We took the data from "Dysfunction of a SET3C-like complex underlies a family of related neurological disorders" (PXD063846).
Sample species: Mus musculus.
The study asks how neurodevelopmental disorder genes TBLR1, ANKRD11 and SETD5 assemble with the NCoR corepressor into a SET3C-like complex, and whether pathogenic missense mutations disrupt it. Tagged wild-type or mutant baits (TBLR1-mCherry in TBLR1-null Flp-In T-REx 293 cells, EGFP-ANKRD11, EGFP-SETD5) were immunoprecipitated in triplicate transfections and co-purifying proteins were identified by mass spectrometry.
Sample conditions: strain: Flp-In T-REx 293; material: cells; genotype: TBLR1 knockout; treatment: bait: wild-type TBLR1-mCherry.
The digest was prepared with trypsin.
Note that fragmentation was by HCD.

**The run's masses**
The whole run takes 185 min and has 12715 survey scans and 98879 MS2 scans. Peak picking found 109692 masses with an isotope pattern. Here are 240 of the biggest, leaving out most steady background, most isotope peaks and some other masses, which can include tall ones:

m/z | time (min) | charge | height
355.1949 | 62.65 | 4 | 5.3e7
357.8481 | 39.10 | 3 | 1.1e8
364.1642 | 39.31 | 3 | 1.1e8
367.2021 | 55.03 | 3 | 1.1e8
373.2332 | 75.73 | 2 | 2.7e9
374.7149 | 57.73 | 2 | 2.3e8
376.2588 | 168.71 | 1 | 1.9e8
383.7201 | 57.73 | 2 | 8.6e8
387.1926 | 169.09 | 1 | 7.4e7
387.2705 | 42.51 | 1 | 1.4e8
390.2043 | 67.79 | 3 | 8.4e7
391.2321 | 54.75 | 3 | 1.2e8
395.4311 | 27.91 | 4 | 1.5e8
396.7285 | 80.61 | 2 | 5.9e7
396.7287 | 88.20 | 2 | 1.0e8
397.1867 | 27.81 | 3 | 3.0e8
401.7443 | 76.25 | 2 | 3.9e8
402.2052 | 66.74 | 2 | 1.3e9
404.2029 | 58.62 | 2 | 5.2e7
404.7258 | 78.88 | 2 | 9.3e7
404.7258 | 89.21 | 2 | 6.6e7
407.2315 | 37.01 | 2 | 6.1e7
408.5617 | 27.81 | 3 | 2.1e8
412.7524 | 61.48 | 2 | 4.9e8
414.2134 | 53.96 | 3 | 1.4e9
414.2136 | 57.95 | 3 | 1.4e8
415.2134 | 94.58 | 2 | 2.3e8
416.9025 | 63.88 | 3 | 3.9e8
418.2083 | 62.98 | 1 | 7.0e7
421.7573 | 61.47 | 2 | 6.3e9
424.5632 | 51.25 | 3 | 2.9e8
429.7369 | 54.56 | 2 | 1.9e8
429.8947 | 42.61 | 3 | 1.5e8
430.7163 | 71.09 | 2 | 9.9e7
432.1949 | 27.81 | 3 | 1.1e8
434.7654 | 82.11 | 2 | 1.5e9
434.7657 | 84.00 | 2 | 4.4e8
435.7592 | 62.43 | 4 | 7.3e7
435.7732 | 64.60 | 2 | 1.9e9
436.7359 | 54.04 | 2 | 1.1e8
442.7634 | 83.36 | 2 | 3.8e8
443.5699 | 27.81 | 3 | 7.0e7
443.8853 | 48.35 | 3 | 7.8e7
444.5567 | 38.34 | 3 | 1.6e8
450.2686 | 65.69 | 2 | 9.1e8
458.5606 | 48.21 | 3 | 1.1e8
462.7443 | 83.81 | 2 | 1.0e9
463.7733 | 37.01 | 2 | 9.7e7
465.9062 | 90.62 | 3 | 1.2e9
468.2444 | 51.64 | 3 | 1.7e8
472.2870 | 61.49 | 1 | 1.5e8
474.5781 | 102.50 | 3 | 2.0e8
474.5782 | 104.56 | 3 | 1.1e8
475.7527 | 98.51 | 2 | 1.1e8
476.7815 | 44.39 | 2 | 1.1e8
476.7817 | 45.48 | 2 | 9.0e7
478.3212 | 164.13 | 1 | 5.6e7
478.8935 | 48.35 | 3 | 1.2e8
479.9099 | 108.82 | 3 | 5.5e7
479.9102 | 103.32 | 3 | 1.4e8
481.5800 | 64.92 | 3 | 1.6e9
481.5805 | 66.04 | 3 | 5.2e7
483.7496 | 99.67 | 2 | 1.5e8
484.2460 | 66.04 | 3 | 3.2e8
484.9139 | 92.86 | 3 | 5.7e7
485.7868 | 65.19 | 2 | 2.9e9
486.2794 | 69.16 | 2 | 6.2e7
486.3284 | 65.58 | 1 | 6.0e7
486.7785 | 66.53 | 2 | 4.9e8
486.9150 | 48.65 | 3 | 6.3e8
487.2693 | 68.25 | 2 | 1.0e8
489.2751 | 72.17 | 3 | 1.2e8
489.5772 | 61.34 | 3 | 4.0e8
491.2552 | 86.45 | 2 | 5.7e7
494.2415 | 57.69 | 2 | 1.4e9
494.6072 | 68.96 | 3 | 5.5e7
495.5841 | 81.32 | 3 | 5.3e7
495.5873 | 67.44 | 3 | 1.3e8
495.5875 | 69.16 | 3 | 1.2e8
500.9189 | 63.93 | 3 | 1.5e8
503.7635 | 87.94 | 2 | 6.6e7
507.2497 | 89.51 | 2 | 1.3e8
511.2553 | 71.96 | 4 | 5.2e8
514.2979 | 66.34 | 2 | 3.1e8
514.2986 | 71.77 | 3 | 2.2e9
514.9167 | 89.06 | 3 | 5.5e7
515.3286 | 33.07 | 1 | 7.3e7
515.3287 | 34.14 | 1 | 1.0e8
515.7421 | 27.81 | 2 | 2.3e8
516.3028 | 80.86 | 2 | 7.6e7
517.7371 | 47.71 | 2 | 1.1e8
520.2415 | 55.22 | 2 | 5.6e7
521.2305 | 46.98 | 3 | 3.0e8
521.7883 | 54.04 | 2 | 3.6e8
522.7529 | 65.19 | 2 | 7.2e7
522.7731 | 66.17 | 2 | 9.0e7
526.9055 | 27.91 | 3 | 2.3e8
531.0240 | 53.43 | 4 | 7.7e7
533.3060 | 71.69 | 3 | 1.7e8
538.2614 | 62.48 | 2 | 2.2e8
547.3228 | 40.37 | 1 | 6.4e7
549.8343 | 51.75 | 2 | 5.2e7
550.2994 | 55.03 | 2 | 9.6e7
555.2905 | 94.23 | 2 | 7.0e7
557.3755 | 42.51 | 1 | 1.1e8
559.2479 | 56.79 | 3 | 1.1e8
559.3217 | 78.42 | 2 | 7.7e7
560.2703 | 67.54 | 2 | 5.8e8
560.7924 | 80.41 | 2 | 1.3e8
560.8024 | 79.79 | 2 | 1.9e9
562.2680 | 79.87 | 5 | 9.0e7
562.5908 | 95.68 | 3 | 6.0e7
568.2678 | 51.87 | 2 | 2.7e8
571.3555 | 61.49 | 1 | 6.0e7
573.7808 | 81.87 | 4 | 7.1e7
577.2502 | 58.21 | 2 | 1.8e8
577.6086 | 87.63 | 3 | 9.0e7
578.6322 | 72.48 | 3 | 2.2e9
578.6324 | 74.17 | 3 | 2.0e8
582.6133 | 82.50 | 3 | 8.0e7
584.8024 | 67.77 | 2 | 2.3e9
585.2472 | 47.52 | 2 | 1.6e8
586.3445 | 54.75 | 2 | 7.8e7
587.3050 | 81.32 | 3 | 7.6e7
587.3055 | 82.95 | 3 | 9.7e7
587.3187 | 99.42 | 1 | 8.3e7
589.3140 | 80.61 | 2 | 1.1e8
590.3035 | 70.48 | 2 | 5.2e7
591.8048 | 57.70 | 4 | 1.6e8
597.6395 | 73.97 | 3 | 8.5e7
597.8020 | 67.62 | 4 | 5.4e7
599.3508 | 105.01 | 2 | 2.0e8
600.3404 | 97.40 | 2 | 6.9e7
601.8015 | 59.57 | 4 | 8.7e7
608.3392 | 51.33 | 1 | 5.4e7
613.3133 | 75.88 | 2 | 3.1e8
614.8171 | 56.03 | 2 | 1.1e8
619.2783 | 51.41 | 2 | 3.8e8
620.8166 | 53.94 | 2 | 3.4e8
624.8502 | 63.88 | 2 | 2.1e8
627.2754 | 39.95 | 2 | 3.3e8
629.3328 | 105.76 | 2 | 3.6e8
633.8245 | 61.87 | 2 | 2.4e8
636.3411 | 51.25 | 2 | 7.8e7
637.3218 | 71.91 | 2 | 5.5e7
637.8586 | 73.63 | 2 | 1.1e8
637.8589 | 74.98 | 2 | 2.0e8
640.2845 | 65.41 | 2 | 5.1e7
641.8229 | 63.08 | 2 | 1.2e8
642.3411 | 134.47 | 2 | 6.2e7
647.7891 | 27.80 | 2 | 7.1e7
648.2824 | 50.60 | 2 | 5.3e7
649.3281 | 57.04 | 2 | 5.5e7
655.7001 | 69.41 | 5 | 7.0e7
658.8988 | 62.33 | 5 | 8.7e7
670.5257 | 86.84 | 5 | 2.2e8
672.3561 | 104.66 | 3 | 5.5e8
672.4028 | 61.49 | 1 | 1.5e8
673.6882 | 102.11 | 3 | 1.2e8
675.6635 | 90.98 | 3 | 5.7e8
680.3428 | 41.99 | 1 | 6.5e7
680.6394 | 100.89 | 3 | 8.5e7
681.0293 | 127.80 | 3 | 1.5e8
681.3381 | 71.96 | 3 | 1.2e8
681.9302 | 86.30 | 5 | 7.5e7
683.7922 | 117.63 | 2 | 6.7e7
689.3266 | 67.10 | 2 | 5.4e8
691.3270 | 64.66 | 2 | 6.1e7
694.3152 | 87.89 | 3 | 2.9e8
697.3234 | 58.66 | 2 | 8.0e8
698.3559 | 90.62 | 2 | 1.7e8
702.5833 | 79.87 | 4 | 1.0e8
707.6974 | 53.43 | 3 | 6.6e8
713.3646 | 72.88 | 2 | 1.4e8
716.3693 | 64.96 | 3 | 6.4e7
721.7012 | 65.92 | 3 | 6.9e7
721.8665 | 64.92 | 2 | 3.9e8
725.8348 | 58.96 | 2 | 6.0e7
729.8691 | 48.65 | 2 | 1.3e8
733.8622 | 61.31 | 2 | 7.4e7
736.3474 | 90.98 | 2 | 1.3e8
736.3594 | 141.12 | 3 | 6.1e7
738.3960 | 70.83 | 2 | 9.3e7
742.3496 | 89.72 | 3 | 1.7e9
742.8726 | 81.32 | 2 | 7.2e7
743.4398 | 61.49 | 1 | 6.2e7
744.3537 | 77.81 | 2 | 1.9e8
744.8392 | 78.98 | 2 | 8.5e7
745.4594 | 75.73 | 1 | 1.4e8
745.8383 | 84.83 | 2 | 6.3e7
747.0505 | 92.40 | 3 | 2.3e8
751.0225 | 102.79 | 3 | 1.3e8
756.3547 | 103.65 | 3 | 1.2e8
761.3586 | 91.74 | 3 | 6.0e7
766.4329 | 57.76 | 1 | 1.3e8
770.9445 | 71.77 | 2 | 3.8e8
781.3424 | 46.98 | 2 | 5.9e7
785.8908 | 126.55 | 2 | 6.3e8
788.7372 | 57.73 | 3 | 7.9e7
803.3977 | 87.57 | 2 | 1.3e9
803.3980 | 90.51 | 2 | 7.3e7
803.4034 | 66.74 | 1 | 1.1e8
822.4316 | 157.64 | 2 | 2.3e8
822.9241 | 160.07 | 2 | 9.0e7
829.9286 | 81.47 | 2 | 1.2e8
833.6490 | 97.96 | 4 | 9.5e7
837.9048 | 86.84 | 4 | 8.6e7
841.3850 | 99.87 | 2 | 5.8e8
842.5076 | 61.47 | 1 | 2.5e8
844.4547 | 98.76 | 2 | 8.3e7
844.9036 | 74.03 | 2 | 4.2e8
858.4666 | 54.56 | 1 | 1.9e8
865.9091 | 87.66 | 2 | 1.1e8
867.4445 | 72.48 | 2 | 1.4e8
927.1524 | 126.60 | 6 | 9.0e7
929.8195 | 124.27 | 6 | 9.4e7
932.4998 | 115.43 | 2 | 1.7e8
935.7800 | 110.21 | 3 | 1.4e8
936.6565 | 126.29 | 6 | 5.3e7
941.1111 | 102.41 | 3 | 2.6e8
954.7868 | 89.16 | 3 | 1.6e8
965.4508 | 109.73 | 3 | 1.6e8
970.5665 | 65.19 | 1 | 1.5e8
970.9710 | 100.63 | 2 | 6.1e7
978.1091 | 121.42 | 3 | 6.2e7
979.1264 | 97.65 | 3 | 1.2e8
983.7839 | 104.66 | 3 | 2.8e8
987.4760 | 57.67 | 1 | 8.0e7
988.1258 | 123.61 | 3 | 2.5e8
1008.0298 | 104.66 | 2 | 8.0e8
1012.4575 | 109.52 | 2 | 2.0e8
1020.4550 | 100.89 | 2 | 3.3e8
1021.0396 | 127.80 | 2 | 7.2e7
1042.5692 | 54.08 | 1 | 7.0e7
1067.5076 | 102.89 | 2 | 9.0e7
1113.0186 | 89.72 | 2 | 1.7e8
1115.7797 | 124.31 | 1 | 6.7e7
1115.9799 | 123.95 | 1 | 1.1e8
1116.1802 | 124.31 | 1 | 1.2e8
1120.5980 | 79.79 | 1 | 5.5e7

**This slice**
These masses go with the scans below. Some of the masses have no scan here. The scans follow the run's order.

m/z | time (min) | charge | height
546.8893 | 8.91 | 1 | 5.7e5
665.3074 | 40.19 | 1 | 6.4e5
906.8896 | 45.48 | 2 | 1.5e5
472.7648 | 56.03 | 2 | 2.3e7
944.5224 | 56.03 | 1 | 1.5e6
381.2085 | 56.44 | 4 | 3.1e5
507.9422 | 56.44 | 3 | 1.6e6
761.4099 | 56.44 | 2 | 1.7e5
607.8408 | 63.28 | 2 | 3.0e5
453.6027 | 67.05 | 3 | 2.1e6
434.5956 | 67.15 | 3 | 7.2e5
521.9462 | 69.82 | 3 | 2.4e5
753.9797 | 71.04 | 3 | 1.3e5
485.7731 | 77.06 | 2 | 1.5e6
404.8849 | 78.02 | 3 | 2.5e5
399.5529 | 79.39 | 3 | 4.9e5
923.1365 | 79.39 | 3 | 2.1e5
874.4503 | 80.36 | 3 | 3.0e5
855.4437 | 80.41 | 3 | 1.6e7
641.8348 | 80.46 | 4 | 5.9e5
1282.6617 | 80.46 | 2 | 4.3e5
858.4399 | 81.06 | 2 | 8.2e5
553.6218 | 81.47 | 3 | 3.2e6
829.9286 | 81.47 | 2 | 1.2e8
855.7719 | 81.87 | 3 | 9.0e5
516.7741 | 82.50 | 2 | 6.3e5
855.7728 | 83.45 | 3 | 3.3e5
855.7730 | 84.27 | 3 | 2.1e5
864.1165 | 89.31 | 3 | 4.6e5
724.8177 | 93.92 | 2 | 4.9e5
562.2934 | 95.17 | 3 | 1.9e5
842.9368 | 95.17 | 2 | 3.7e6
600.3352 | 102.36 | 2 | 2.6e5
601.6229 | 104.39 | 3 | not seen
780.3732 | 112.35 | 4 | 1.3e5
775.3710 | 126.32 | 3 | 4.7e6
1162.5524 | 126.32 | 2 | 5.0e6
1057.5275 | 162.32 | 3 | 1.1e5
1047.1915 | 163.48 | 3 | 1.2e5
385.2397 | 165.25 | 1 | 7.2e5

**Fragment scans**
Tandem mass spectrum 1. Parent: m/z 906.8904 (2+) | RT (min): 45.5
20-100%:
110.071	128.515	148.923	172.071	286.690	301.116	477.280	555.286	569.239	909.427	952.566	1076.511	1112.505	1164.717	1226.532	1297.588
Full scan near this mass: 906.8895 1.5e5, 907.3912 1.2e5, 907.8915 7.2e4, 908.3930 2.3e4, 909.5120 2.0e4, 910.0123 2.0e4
Matched peaks: {"301.116": "b3", "172.071": "b2", "1112.505": "y11", "1297.588": "y13", "1226.532": "y12", "555.286": "y5", "569.239": "b6-H2O", "110.071": "Imm-H"}
Potential peptides:
- NGENTANGEENGAHTIAN 90%

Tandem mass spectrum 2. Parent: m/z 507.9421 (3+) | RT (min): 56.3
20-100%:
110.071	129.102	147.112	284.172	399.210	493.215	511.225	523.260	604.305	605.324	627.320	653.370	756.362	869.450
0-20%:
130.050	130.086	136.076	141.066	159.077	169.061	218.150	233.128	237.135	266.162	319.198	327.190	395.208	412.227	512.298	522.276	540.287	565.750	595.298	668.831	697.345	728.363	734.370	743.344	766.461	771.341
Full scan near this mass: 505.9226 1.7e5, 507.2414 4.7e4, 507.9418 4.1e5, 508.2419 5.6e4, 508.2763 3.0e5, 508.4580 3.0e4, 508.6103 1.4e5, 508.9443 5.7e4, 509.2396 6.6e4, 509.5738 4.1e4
Matched peaks: {"756.362": "b6", "627.320": "b5", "110.071": "Imm-H", "653.370": "y5", "399.210": "b3", "147.112": "y1", "284.172": "y2", "869.450": "b7", "523.260": "y4-NH3", "129.102": "y1-H2O", "540.287": "y4", "130.086": "y1-NH3", "512.298": "b4", "728.363": "a6", "395.208": "y3-NH3", "522.276": "y4-H2O", "766.461": "y6", "266.162": "y2-H2O", "327.190": "y5 2+", "412.227": "y3"}
Potential peptides:
- RQNLDEILQQHK 99%

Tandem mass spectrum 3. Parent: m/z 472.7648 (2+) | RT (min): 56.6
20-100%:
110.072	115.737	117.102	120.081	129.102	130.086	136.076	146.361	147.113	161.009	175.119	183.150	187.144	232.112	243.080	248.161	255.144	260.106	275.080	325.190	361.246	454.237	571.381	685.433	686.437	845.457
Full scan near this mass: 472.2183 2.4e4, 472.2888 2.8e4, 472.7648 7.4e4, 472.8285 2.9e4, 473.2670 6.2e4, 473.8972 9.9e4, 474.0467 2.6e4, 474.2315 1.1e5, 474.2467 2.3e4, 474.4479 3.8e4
Matched peaks: {"129.102": "y1-H2O", "571.381": "y5", "147.113": "y1", "845.457": "y7", "130.086": "y1-NH3", "248.161": "y2", "260.106": "b2", "325.190": "int(NPI)", "361.246": "y3", "685.433": "y6", "232.112": "a2"}
Potential peptides:
- VC[+57.0215]NPIITK 99%

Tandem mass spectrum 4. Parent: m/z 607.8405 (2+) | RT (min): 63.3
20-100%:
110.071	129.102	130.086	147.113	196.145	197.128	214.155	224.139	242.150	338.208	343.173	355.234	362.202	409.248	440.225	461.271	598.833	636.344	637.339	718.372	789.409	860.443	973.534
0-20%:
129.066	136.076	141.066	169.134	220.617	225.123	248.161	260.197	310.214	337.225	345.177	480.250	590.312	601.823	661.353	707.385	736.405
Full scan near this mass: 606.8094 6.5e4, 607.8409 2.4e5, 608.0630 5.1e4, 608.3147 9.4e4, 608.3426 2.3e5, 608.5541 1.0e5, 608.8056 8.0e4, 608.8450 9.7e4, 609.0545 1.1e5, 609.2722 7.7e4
Matched peaks: {"214.155": "a2", "860.443": "y9", "718.372": "y7", "338.208": "b3-NH3", "789.409": "y8", "129.102": "y1-H2O", "242.150": "b2", "362.202": "y3", "973.534": "y10", "147.113": "y1", "224.139": "b2-H2O", "598.833": "precursor-H2O 2+", "355.234": "b3", "461.271": "y4", "130.086": "y1-NH3", "409.248": "b4-NH3", "129.066": "int(AG)", "337.225": "b3-H2O", "661.353": "y6", "590.312": "y5", "248.161": "y2", "345.177": "y3-NH3", "225.123": "b2-NH3", "736.405": "b8-H2O"}
Potential peptides:
- QLLAAGAEVNTK 99%

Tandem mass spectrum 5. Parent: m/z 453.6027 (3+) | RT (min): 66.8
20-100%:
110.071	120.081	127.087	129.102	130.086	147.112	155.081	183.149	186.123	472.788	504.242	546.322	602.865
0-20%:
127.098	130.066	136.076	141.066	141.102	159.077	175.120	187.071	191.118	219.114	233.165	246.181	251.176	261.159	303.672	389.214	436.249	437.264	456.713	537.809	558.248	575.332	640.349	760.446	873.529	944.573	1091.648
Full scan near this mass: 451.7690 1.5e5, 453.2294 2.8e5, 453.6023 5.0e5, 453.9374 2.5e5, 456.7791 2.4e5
Matched peaks: {"127.087": "a2", "155.081": "b2", "129.102": "y1-H2O", "120.081": "Imm-F", "546.322": "y8 2+", "147.112": "y1", "130.086": "y1-NH3", "472.788": "y7 2+", "602.865": "y9 2+", "944.573": "y7", "191.118": "int(FA-CO)", "760.446": "y5", "233.165": "int(IF-CO)", "575.332": "y4", "219.114": "int(FA)", "873.529": "y6", "261.159": "int(IF)", "437.264": "y6 2+", "1091.648": "y8", "537.809": "y8-NH3 2+"}
Potential peptides:
- GPIFALK[+57.0215]WNKK 90%

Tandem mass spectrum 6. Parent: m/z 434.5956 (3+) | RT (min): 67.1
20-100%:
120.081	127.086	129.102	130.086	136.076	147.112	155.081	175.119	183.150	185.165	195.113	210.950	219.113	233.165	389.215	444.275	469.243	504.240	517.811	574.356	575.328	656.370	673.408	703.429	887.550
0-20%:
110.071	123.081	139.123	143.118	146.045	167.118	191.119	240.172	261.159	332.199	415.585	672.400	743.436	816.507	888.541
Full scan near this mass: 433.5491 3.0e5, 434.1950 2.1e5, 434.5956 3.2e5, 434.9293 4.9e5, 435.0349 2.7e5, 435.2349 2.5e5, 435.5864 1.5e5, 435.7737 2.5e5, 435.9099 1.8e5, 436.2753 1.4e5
Compared with scan 5, this peptide measures about 57.02 Da lighter. The peaks in common include that scan's b2, y1 and y4. Moved by the same mass, divided by the ion's charge: scan 5's y5 to 703.429, y6 to 816.507, y7 to 887.550, y7 2+ to 444.275, y8 2+ to 517.811.
Matched peaks: {"127.086": "a2", "129.102": "y1-H2O", "155.081": "b2", "120.081": "Imm-F", "517.811": "y8 2+", "575.328": "y4", "147.112": "y1", "703.429": "y5", "887.550": "y7", "130.086": "y1-NH3", "233.165": "int(IF-CO)", "444.275": "y7 2+", "574.356": "y9 2+", "219.113": "int(FA)", "261.159": "int(IF)", "816.507": "y6", "191.119": "int(FA-CO)", "415.585": "y10 3+", "332.199": "int(IFA)", "240.172": "a3"}
Potential peptides:
- GPIFALKWNKK 99%

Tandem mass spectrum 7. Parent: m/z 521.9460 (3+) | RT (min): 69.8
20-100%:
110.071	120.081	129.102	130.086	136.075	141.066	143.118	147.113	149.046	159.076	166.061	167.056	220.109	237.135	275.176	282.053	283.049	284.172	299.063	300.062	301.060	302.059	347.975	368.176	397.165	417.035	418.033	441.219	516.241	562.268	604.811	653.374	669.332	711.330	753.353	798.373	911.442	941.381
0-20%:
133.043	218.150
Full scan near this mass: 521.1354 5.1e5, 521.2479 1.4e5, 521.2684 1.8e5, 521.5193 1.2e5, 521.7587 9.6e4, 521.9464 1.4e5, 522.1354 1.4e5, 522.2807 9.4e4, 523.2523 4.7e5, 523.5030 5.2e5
Relative to scan 2, this peptide measures about 42.01 Da heavier. Recurring here: scan 2's y1, y2 and y5. Moved by the same mass: that scan's b3 to 441.219, b5 to 669.332, b6 to 798.373.
Matched peaks: {"110.071": "Imm-H", "147.113": "y1", "129.102": "y1-H2O", "798.373": "b6", "669.332": "b5", "130.086": "y1-NH3", "653.374": "y5", "441.219": "b3", "284.172": "y2"}
Potential peptides:
- [+42.0106]-RQNLDEILQQHK 75%

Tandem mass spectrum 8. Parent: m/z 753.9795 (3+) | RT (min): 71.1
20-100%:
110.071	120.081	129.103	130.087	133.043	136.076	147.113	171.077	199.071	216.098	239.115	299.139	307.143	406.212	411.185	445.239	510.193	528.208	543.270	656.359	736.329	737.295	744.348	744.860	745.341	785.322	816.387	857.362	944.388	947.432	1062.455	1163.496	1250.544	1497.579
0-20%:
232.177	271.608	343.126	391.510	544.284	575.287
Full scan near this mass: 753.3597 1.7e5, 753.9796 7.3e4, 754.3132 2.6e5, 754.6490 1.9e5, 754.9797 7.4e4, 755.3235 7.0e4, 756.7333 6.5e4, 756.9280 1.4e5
Matched peaks: {"110.071": "Imm-H", "120.081": "Imm-F", "543.270": "y4", "307.143": "y2", "816.387": "y6", "147.113": "y1", "1250.544": "y10", "129.103": "y1-H2O", "1062.455": "y8", "133.043": "Imm-C(cam)", "406.212": "y3", "216.098": "b2", "1163.496": "y9", "947.432": "y7", "528.208": "b5-NH3", "199.071": "b2-NH3", "130.087": "y1-NH3", "656.359": "y5", "1497.579": "y12", "411.185": "int(C[+57.0215]IH)"}
Potential peptides:
- QSNNTFASC[+57.0215]STDMC[+57.0215]IHVC[+57.0215]K 99%

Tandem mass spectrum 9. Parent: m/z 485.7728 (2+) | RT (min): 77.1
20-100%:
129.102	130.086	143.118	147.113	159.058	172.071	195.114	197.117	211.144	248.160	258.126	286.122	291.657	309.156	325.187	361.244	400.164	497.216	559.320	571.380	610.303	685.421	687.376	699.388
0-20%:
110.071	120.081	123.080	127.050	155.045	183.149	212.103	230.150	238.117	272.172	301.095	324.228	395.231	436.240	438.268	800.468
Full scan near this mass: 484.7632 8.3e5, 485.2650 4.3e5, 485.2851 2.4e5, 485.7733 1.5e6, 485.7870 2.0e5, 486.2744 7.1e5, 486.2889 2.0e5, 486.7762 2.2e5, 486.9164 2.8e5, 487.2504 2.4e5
Relative to scan 3, the neutral mass is about 26.02 Da heavier. The peaks in common include scan 3's y1, y2, y3, y5 and y6. Moved by the same mass: that scan's b2 to 286.122.
Matched peaks: {"258.126": "a2", "400.164": "b3", "248.160": "y2", "286.122": "b2", "147.113": "y1", "571.380": "y5", "129.102": "y1-H2O", "685.421": "y6", "325.187": "int(NPI)", "361.244": "y3", "497.216": "b4", "130.086": "y1-NH3", "211.144": "int(PI)", "610.303": "b5", "230.150": "y2-H2O", "183.149": "int(PI-CO)", "324.228": "int(PII)", "212.103": "int(NP)", "438.268": "int(NPII)"}
Potential peptides:
- [+26.0157]-VC[+57.0215]NPIITK 90%

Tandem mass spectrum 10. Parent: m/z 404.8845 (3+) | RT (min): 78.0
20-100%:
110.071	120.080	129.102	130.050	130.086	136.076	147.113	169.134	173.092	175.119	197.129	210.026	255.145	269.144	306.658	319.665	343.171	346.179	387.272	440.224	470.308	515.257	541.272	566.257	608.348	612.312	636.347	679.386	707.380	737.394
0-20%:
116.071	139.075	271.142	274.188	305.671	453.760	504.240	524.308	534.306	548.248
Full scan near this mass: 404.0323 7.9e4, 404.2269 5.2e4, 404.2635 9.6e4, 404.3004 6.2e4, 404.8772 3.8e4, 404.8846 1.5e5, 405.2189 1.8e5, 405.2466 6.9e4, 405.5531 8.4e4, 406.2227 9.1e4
Matched peaks: {"566.257": "b5", "175.119": "y1", "470.308": "y4-CH4SO", "387.272": "y3", "110.071": "Imm-H", "130.050": "b1", "274.188": "y2", "548.248": "b5-H2O", "534.306": "y4"}
Potential peptides:
- [+42.0106]-SLHDAIM[+15.9949]IVR 80%

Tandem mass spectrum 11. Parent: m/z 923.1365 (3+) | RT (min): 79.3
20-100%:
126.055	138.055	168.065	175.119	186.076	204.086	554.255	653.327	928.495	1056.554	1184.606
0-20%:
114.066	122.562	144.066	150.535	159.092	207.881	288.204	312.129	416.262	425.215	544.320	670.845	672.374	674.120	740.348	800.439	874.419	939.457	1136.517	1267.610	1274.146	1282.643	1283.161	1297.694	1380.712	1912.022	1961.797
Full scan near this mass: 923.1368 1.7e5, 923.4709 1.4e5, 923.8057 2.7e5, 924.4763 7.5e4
Matched peaks: {"138.055": "HexNAc fragment oxonium", "204.086": "HexNAc oxonium", "168.065": "HexNAc-2H2O oxonium", "186.076": "HexNAc-H2O oxonium", "1184.606": "y9", "1056.554": "y8", "554.255": "b5", "653.327": "b6", "175.119": "y1", "928.495": "y7", "312.129": "b3", "144.066": "HexNAc fragment oxonium", "1267.610": "b12", "425.215": "b4", "800.439": "y6", "1282.643": "Y0 2+", "939.457": "b9", "1297.694": "y10", "544.320": "y4", "1912.022": "y16", "1380.712": "b13", "1136.517": "b11-H2O", "740.348": "b7", "288.204": "y2", "874.419": "b16-NH3 2+", "416.262": "y3", "672.374": "y5"}
Potential peptides:
- SSHLEVSQASQLLQQQQQQQLR with O-linked sugar of composition HexNAc1 (+203.079 Da); the site is not settled 90%

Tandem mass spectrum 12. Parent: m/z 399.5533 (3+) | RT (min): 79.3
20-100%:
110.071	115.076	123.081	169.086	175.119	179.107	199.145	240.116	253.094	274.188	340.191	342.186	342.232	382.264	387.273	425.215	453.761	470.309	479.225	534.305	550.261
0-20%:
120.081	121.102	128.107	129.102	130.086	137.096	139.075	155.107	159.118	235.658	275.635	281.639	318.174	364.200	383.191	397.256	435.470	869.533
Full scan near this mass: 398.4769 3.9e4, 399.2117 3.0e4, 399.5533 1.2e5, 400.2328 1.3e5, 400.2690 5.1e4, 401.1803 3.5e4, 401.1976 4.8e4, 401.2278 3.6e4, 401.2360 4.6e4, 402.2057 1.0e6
Matched peaks: {"110.071": "Imm-H", "550.261": "b5", "470.309": "y4-CH4SO", "387.273": "y3", "479.225": "b4", "175.119": "y1", "274.188": "y2", "199.145": "a2", "253.094": "int(HD)", "240.116": "b4 2+", "534.305": "y4", "275.635": "b5 2+", "364.200": "b3"}
Potential peptides:
- [+26.0157]-SLHDAIM[+15.9949]IVR 80%

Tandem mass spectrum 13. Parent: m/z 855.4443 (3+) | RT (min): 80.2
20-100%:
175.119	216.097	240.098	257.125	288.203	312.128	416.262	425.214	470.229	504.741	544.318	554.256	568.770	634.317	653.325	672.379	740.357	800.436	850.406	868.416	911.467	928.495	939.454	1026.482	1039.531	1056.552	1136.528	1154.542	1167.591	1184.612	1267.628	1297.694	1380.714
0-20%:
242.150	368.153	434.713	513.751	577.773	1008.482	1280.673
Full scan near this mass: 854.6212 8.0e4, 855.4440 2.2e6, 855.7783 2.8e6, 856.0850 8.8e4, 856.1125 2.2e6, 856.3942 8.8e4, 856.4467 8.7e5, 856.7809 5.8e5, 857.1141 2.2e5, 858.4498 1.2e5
Matched peaks: {"1184.612": "y9", "1056.552": "y8", "928.495": "y7", "800.436": "y6", "175.119": "y1", "653.325": "b6", "672.379": "y5", "939.454": "b9", "544.318": "y4", "1297.694": "y10", "554.256": "b5", "1167.591": "y9-NH3", "1154.542": "b11", "288.203": "y2", "470.229": "b9 2+", "416.262": "y3", "1267.628": "b12", "216.097": "int(SQ)", "634.317": "b12 2+", "1039.531": "y8-NH3", "868.416": "b8", "850.406": "b8-H2O", "257.125": "int(QQ)", "1136.528": "b11-H2O", "1380.714": "b13", "504.741": "b10-H2O 2+", "312.128": "b3", "1026.482": "b10", "911.467": "y7-NH3", "568.770": "b11-H2O 2+", "425.214": "b4", "740.357": "b7", "1008.482": "b10-H2O", "513.751": "b10 2+", "434.713": "b8 2+", "577.773": "b11 2+", "242.150": "int(QL)", "1280.673": "y10-NH3"}
Potential peptides:
- SSHLEVSQASQLLQQQQQQQLR 99%

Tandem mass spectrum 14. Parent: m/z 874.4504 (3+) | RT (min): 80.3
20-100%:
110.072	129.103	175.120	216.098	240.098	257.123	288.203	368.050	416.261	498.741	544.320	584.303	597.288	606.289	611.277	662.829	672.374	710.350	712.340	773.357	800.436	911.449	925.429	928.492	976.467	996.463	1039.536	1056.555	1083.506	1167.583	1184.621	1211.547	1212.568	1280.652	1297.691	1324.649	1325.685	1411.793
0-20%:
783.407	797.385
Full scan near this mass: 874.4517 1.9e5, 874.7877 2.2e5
Matched peaks: {"800.436": "y6", "1184.621": "y9", "928.492": "y7", "1056.555": "y8", "175.120": "y1", "710.350": "b6", "1297.691": "y10", "498.741": "b9 2+", "996.463": "b9", "216.098": "int(SQ)", "544.320": "y4", "1167.583": "b20 2+", "416.261": "y3", "1324.649": "b12", "611.277": "b5", "1280.652": "y10-NH3", "1039.536": "b18 2+", "584.303": "y9-NH3 2+", "662.829": "b12 2+", "288.203": "y2", "925.429": "b8", "672.374": "y5", "1083.506": "b10", "597.288": "b11-H2O 2+", "110.072": "Imm-H", "1211.547": "b11", "257.123": "int(QQ)", "606.289": "b11 2+", "911.449": "b16 2+", "783.407": "b14 2+", "797.385": "b7"}
Potential peptides:
- SSH[+57.0215]LEVSQASQLLQQQQQQQLR 40%
- SSHLE[+57.0215]VSQASQLLQQQQQQQLR 15%
- [+57.0215]-SSHLEVSQASQLLQQQQQQQLR 10%
The fragments leave the site open.

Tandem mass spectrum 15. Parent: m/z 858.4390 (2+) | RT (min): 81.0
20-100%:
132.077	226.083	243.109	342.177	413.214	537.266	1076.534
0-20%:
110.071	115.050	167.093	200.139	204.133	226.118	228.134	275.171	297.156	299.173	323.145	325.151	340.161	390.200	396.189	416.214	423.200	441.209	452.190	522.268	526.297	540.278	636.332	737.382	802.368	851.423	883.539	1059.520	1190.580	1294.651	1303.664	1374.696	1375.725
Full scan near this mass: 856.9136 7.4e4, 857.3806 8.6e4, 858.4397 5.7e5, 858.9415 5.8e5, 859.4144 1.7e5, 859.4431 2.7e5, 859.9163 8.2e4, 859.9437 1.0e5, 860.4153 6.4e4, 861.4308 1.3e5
Matched peaks: none made
Potential peptides: no peptide assigned

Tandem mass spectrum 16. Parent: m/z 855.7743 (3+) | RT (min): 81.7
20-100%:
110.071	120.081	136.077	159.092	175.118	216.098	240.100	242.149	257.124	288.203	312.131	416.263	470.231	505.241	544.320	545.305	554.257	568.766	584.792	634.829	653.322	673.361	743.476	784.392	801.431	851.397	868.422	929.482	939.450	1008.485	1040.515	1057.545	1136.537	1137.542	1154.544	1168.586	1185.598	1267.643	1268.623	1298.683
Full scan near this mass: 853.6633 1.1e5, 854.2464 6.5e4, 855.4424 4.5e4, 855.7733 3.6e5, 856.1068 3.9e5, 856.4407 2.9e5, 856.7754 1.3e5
Against scan 13, this peptide measures about 0.99 Da heavier. The peaks in common include that scan's b6, b8, b9, b9 2+, b11, y1, y2 and y3. Shifted by that mass: scan 13's y4 to 545.305, y5 to 673.361, y7 to 929.482, y8 to 1057.545, y9 to 1185.598.
Matched peaks: {"1185.598": "y9", "1057.545": "y8", "929.482": "y7", "175.118": "y1", "939.450": "b9", "653.322": "b6", "554.257": "b5", "1298.683": "y10", "216.098": "int(SQ)", "673.361": "y5", "1040.515": "y8-NH3", "416.263": "y3", "470.231": "b9 2+", "1154.544": "b11", "312.131": "b3", "288.203": "y2", "868.422": "b8", "545.305": "y4", "851.397": "b8-NH3", "784.392": "y6-NH3", "110.071": "Imm-H", "1008.485": "b10-H2O", "584.792": "y9-NH3 2+", "242.149": "int(QL)", "568.766": "b11-H2O 2+", "257.124": "int(QQ)", "1136.537": "b11-H2O"}
Potential peptides:
- SSHLEVSQASQLLQQQQQQ[+0.9840]QLR 50%
- SSHLEVSQASQLLQQQQQ[+0.9840]QQLR 40%
- SSHLEVSQASQLLQQQQQQQ[+0.9840]LR 5%
The fragments leave the site open.

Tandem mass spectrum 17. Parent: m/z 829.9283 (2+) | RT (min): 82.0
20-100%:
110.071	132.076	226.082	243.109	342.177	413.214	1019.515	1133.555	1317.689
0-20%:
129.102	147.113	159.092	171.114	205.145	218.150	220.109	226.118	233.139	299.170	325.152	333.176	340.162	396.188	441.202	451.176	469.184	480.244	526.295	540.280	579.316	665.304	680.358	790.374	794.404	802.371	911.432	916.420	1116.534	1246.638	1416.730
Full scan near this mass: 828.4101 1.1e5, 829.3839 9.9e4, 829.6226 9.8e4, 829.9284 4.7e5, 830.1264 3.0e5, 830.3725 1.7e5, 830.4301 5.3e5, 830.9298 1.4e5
Matched peaks: {"243.109": "b2", "1019.515": "y9", "342.177": "b3", "413.214": "b4", "1133.555": "y10", "226.082": "b2-NH3", "1317.689": "y12", "218.150": "y2", "129.102": "y1-H2O", "480.244": "y4", "147.113": "y1", "794.404": "y7", "1246.638": "y11", "396.188": "b4-NH3", "325.152": "b3-NH3", "1416.730": "y13", "226.118": "int(PQ)", "579.316": "y5", "526.295": "b5", "680.358": "y6", "299.170": "int(QVA)", "540.280": "int(PQNTV)", "333.176": "y3", "340.162": "int(NPQ)", "1116.534": "y10-NH3", "171.114": "int(VA)"}
Potential peptides:
- NQVALNPQNTVFDAK 99%

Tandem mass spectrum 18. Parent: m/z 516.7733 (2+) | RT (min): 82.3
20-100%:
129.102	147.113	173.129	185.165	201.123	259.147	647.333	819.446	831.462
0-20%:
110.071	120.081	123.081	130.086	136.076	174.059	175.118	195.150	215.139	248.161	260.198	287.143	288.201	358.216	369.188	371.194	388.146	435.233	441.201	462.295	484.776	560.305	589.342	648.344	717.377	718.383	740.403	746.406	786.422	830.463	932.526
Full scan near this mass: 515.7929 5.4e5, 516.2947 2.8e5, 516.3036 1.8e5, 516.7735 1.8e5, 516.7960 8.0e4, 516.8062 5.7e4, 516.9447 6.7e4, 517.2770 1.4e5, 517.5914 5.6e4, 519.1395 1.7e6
Matched peaks: {"259.147": "a2", "147.113": "y1", "647.333": "y7", "129.102": "y1-H2O", "746.406": "y8", "260.198": "y2", "287.143": "b2", "130.086": "y1-NH3", "560.305": "y6", "358.216": "a3", "174.059": "b1"}
Potential peptides:
- [+42.0106]-MLVSGAGDIK 85%

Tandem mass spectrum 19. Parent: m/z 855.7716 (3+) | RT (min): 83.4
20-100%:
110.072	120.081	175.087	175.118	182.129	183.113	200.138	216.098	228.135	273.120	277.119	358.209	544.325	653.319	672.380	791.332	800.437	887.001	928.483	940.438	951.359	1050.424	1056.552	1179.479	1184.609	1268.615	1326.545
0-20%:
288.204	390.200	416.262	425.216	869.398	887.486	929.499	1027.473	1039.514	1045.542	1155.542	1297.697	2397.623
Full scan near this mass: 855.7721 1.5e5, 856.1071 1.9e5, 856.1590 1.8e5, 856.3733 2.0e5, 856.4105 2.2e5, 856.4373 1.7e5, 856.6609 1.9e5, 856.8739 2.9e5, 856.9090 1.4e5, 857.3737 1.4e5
Against scan 13, this peptide measures about 0.98 Da heavier. Recurring here: scan 13's y3, y4, y5, y6, y7, y8, y9 and y10. Moved by the same mass: that scan's b8 to 869.398, b9 to 940.438, b10 to 1027.473, b11 to 1155.542, b12 to 1268.615.
Matched peaks: {"175.118": "y1", "1184.609": "y9", "1056.552": "y8", "928.483": "y7", "800.437": "y6", "940.438": "b9", "653.319": "b6", "216.098": "int(SQ)", "672.380": "y5", "110.072": "Imm-H", "1268.615": "b12", "544.325": "y4", "1297.697": "y10", "425.216": "b4", "1155.542": "b11", "1027.473": "b10", "1039.514": "y8-NH3", "869.398": "b8", "416.262": "y3", "288.204": "y2"}
Potential peptides:
- SSHLEVSQ[+0.9840]ASQLLQQQQQQQLR 95%

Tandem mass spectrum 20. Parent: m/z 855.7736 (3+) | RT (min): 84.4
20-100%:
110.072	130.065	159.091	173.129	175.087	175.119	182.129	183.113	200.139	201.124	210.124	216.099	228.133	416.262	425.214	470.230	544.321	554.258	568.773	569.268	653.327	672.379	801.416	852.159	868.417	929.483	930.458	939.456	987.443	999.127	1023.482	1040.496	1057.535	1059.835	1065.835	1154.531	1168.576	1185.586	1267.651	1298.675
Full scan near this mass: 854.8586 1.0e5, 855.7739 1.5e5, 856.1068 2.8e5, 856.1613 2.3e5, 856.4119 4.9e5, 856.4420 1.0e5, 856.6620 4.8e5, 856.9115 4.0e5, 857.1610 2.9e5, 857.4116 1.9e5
The same precursor as scan 19. A modification may sit on another residue here, which would move the fragments between the two sites. Shared peaks include scan 19's b4, b6, y1, y3, y4 and y5.
Matched peaks: {"1185.586": "y9", "929.483": "y7", "175.119": "y1", "1057.535": "y8", "544.321": "y4", "110.072": "Imm-H", "801.416": "y6", "416.262": "y3", "939.456": "b9", "653.327": "b6", "1298.675": "y10", "216.099": "int(SQ)", "470.230": "b9 2+", "1168.576": "y9-NH3", "1154.531": "b11", "554.258": "b5", "425.214": "b4", "672.379": "y5", "868.417": "b8", "569.268": "b11-NH3 2+", "568.773": "b11-H2O 2+"}
Potential peptides:
- SSHLEVSQASQLLQQQQ[+0.9840]QQQLR 95%

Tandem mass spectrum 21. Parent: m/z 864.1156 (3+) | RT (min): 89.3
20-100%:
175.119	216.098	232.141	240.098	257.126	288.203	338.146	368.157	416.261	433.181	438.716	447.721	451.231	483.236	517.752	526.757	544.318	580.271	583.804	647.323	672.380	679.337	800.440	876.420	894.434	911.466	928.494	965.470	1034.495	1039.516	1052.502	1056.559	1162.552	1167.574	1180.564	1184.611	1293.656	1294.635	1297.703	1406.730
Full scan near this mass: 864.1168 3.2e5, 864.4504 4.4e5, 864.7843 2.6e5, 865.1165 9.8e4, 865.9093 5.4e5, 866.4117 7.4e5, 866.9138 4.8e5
Matched peaks: {"1184.611": "y9", "1056.559": "y8", "679.337": "b6", "928.494": "y7", "800.440": "y6", "175.119": "y1", "965.470": "b9", "672.380": "y5", "580.271": "b5", "544.318": "y4", "1297.703": "y10", "1167.574": "y9-NH3", "483.236": "b9 2+", "1180.564": "b11", "894.434": "b8", "288.203": "y2", "416.261": "y3", "447.721": "b8 2+", "1039.516": "y8-NH3", "1293.656": "b12", "438.716": "b8-H2O 2+", "1162.552": "b11-H2O", "876.420": "b8-H2O", "647.323": "b12 2+", "257.126": "int(QQ)", "517.752": "b10-H2O 2+", "1034.495": "b10-H2O", "216.098": "int(SQ)", "1052.502": "b10", "338.146": "b3", "1406.730": "b13", "451.231": "b4", "526.757": "b10 2+", "911.466": "y7-NH3"}
Potential peptides:
- [+26.0157]-SSHLEVSQASQLLQQQQQQQLR 45%

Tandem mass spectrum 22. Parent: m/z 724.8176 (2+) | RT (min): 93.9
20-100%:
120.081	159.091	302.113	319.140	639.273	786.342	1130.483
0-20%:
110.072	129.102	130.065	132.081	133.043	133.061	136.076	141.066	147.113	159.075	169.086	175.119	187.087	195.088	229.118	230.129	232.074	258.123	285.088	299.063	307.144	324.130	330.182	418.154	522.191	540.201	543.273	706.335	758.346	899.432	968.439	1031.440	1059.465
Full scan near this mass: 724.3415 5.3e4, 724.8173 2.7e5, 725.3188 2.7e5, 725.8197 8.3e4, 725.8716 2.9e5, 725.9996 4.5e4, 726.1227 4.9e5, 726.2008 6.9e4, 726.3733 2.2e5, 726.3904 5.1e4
Matched peaks: {"159.091": "Imm-W", "639.273": "b6", "302.113": "y2-NH3", "786.342": "b7", "120.081": "Imm-F", "1130.483": "b10", "319.140": "y2", "899.432": "b8", "133.061": "y1", "232.074": "int(C[+57.0215]A)", "540.201": "b5", "418.154": "int(C[+57.0215]AW)", "258.123": "int(AW)", "110.072": "Imm-H", "1059.465": "b9", "133.043": "Imm-C(cam)", "195.088": "b2", "324.130": "b3", "758.346": "a7", "522.191": "b5-H2O", "229.118": "int(EV)", "230.129": "int(AW-CO)"}
Potential peptides:
- GHESEVFIC[+57.0215]AWN 99%

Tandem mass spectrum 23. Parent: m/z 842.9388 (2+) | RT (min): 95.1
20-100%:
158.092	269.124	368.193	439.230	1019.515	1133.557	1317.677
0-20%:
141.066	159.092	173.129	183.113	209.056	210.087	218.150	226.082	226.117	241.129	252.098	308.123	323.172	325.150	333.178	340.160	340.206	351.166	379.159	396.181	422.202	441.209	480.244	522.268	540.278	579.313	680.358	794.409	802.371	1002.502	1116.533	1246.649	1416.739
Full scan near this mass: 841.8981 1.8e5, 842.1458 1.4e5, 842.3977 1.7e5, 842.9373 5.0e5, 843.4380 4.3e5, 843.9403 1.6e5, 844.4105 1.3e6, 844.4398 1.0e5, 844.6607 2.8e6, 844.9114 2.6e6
Against scan 17, the neutral mass is about 26.02 Da heavier. Recurring here: that scan's y5, y6, y7, y9, y10, y11, y12 and y13. Moved by the same mass: scan 17's b2 to 269.124, b3 to 368.193, b4 to 439.230.
Matched peaks: {"269.124": "b2", "1019.515": "y9", "368.193": "b3", "439.230": "b4", "1133.557": "y10", "1317.677": "y12", "241.129": "a2", "1246.649": "y11", "480.244": "y4", "351.166": "b3-NH3", "794.409": "y7", "422.202": "b4-NH3", "218.150": "y2", "1416.739": "y13", "252.098": "b2-NH3", "680.358": "y6", "540.278": "int(PQNTV)", "333.178": "y3", "340.160": "int(NPQ)", "226.117": "int(PQ)", "441.209": "int(PQNT)", "1116.533": "y10-NH3", "579.313": "y5", "141.066": "b1"}
Potential peptides:
- [+26.0157]-NQVALNPQNTVFDAK 85%

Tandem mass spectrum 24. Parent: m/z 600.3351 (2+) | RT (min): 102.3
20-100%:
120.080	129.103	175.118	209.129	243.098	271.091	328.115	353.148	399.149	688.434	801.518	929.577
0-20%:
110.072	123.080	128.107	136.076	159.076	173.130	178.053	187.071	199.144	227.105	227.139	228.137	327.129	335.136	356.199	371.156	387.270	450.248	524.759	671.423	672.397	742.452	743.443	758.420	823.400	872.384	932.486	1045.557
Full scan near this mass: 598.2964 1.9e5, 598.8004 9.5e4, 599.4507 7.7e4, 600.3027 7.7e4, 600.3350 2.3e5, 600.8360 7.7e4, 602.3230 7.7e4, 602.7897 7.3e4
Matched peaks: {"688.434": "y6", "328.115": "b3", "801.518": "y7", "929.577": "y9", "175.118": "y1", "399.149": "b4", "271.091": "b2", "243.098": "a2", "387.270": "y3", "371.156": "a4"}
Potential peptides:
- [+26.0157]-EDGAISTIVLR 90%

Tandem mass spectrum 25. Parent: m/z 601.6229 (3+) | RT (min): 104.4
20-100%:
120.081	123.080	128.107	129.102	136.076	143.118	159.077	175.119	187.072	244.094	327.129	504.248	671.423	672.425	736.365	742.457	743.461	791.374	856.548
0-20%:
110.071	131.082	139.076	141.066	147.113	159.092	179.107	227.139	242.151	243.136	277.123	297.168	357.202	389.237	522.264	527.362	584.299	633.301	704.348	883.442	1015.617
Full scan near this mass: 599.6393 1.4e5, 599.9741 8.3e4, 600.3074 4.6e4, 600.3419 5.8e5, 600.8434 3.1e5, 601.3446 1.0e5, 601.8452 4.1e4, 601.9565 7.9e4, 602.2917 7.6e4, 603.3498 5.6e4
Matched peaks: {"120.081": "Imm-F", "791.374": "y7", "736.365": "b6", "136.076": "Imm-Y", "129.102": "y1-H2O", "633.301": "y5", "883.442": "b7", "522.264": "b4", "147.113": "y1", "704.348": "y6", "389.237": "y3"}
Potential peptides:
- [+26.0157]-KFGYVDFESAEDLEK 45%

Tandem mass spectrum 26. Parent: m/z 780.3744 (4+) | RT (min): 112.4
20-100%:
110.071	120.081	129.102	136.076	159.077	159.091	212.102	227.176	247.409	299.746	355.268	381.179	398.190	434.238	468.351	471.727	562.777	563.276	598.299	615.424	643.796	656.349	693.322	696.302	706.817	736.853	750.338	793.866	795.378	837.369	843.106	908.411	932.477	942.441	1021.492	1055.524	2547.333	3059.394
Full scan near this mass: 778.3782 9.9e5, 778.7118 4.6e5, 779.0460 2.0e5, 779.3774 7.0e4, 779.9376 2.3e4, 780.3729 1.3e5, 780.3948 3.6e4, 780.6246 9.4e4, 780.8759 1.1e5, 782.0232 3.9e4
Matched peaks: {"750.338": "y8", "837.369": "y9", "120.081": "Imm-F", "908.411": "y10", "795.378": "b7", "942.441": "b8", "693.322": "y7", "1055.524": "b9", "398.190": "b7 2+", "159.091": "Imm-W", "643.796": "b11 2+", "793.866": "b13 2+", "471.727": "b8 2+", "110.071": "Imm-H", "1021.492": "y11", "434.238": "y4", "696.302": "b6", "736.853": "b12 2+", "212.102": "int(NP)", "227.176": "int(LL)", "159.077": "int(AS)"}
Potential peptides:
- RGHESEVFIC[+57.0215]AWNPVSDLLASGSGDSTAR 90%

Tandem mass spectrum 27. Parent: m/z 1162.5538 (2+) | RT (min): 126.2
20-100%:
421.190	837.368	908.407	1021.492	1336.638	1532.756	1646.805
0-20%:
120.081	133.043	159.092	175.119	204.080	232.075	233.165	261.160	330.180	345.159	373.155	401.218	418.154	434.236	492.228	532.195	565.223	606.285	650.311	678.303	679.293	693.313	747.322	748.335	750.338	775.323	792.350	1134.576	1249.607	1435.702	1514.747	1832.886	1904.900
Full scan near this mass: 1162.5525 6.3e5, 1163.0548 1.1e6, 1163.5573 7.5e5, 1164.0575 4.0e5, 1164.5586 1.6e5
Compared with scan 26, the neutral mass is about 794.38 Da lighter. Recurring here: that scan's y4, y7, y8, y9, y10 and y11.
Matched peaks: {"1532.756": "y16", "908.407": "y10", "1646.805": "y17", "837.368": "y9", "1336.638": "y14", "421.190": "b3", "1021.492": "y11", "434.236": "y4", "492.228": "b4", "1134.576": "y12", "232.075": "int(C[+57.0215]A)", "750.338": "y8", "1249.607": "y13", "233.165": "a2", "418.154": "int(C[+57.0215]AW)", "1832.886": "y18", "120.081": "Imm-F", "133.043": "Imm-C(cam)", "261.160": "b2", "792.350": "b6", "532.195": "int(C[+57.0215]AWN)", "650.311": "a5", "678.303": "b5", "606.285": "y6", "1435.702": "y15", "330.180": "y3-NH3", "345.159": "int(IC[+57.0215]A)", "159.092": "Imm-W", "775.323": "b6-NH3", "204.080": "int(C[+57.0215]A-CO)", "1514.747": "y16-H2O", "175.119": "y1", "693.313": "y7"}
Potential peptides:
- FIC[+57.0215]AWNPVSDLLASGSGDSTAR 99%

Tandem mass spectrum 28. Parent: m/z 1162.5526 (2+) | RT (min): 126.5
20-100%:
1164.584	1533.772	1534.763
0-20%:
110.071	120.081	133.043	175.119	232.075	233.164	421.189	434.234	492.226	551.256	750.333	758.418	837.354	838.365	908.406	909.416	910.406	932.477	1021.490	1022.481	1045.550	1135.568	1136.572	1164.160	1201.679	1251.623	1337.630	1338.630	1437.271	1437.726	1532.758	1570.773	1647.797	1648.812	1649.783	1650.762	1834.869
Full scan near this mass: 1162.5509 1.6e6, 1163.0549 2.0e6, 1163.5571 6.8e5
The same precursor as scan 27 and at about the same time. Shared peaks include that scan's b3, b4, y1, y4, y8, y10, y11 and y16.
Matched peaks: {"908.406": "y10", "421.189": "b3", "434.234": "y4", "120.081": "Imm-F", "750.333": "y8", "1532.758": "y16", "175.119": "y1", "133.043": "Imm-C(cam)", "1021.490": "y11", "492.226": "b4", "233.164": "a2"}
Potential peptides:
- FIC[+57.0215]AWNPVSDLLASGSGDSTAR 90%

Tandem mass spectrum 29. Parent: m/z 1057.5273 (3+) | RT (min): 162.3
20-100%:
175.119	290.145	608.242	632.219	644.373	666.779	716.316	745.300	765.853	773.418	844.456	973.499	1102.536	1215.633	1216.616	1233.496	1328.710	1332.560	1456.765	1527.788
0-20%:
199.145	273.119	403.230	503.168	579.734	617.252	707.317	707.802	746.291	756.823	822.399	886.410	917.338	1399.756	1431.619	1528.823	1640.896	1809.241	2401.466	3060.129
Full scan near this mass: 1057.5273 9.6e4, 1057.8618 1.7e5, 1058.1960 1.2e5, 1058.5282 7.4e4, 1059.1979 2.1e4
Matched peaks: {"1102.536": "y9", "1456.765": "y13", "1215.633": "y10", "632.219": "b5", "745.300": "b6", "290.145": "y2", "1527.788": "y14", "844.456": "y7", "973.499": "y8", "175.119": "y1", "1332.560": "b13", "1328.710": "y11", "773.418": "y6", "644.373": "y5", "1233.496": "b12", "403.230": "y3", "273.119": "b2", "1399.756": "y12", "917.338": "b8", "503.168": "b4", "1431.619": "b14", "1640.896": "y15", "199.145": "int(VV)"}
Potential peptides:
- [+57.0215]-SQDDEIGDGTTGVVVLAGALLEEAEQLLDR 15%
- SQDD[+57.0215]EIGDGTTGVVVLAGALLEEAEQLLDR 5%
- SQD[+57.0215]DEIGDGTTGVVVLAGALLEEAEQLLDR 5%
The fragments leave the site open.

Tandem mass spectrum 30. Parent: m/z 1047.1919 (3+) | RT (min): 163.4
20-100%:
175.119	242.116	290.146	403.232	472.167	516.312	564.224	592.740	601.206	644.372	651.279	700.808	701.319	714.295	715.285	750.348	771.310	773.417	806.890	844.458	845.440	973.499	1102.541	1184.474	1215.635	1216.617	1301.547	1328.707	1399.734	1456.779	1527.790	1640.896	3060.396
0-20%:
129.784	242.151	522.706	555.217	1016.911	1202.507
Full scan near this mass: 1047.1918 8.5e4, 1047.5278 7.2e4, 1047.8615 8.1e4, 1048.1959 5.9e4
Matched peaks: none made
Potential peptides: unassigned

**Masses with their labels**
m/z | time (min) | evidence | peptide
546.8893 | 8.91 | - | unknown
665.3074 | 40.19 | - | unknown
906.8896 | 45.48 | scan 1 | NGENTANGEENGAHTIAN
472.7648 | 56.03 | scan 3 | VC[+57.0215]NPIITK
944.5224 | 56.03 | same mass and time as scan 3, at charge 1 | VC[+57.0215]NPIITK
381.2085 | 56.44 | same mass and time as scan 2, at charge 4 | RQNLDEILQQHK
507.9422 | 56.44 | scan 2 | RQNLDEILQQHK
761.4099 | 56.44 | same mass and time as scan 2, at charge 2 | RQNLDEILQQHK
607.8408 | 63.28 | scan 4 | QLLAAGAEVNTK
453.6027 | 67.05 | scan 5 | GPIFALK[+57.0215]WNKK
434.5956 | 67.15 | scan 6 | GPIFALKWNKK
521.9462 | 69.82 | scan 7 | [+42.0106]-RQNLDEILQQHK (uncertain)
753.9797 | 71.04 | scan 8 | QSNNTFASC[+57.0215]STDMC[+57.0215]IHVC[+57.0215]K
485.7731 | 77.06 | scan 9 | [+26.0157]-VC[+57.0215]NPIITK
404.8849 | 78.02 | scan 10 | [+42.0106]-SLHDAIM[+15.9949]IVR (uncertain)
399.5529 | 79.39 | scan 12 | [+26.0157]-SLHDAIM[+15.9949]IVR (uncertain)
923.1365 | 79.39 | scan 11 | SSHLEVSQASQLLQQQQQQQLR + O-linked sugar of composition HexNAc1 (+203.079 Da) (site open)
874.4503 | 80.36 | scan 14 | SSH[+57.0215]LEVSQASQLLQQQQQQQLR (only a guess)
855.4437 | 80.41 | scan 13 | SSHLEVSQASQLLQQQQQQQLR
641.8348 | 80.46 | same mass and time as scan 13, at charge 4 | SSHLEVSQASQLLQQQQQQQLR
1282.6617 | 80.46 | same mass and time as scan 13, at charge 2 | SSHLEVSQASQLLQQQQQQQLR
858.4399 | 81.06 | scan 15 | unknown
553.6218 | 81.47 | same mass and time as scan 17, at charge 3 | NQVALNPQNTVFDAK
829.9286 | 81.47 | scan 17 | NQVALNPQNTVFDAK
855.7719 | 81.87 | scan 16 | SSHLEVSQASQLLQQQQQQ[+0.9840]QLR (site uncertain)
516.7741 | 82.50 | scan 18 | [+42.0106]-MLVSGAGDIK
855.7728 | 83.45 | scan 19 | SSHLEVSQ[+0.9840]ASQLLQQQQQQQLR
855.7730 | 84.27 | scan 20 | SSHLEVSQASQLLQQQQ[+0.9840]QQQLR
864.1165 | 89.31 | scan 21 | [+26.0157]-SSHLEVSQASQLLQQQQQQQLR (only a guess)
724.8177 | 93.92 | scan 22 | GHESEVFIC[+57.0215]AWN
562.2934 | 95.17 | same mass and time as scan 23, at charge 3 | [+26.0157]-NQVALNPQNTVFDAK
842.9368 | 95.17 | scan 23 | [+26.0157]-NQVALNPQNTVFDAK
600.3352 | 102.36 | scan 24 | [+26.0157]-EDGAISTIVLR
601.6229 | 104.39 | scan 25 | [+26.0157]-KFGYVDFESAEDLEK (only a guess)
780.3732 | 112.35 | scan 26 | RGHESEVFIC[+57.0215]AWNPVSDLLASGSGDSTAR
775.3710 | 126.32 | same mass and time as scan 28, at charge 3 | FIC[+57.0215]AWNPVSDLLASGSGDSTAR
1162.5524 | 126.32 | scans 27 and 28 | FIC[+57.0215]AWNPVSDLLASGSGDSTAR
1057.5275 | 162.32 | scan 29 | [+57.0215]-SQDDEIGDGTTGVVVLAGALLEEAEQLLDR (only a guess)
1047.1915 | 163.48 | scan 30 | unknown
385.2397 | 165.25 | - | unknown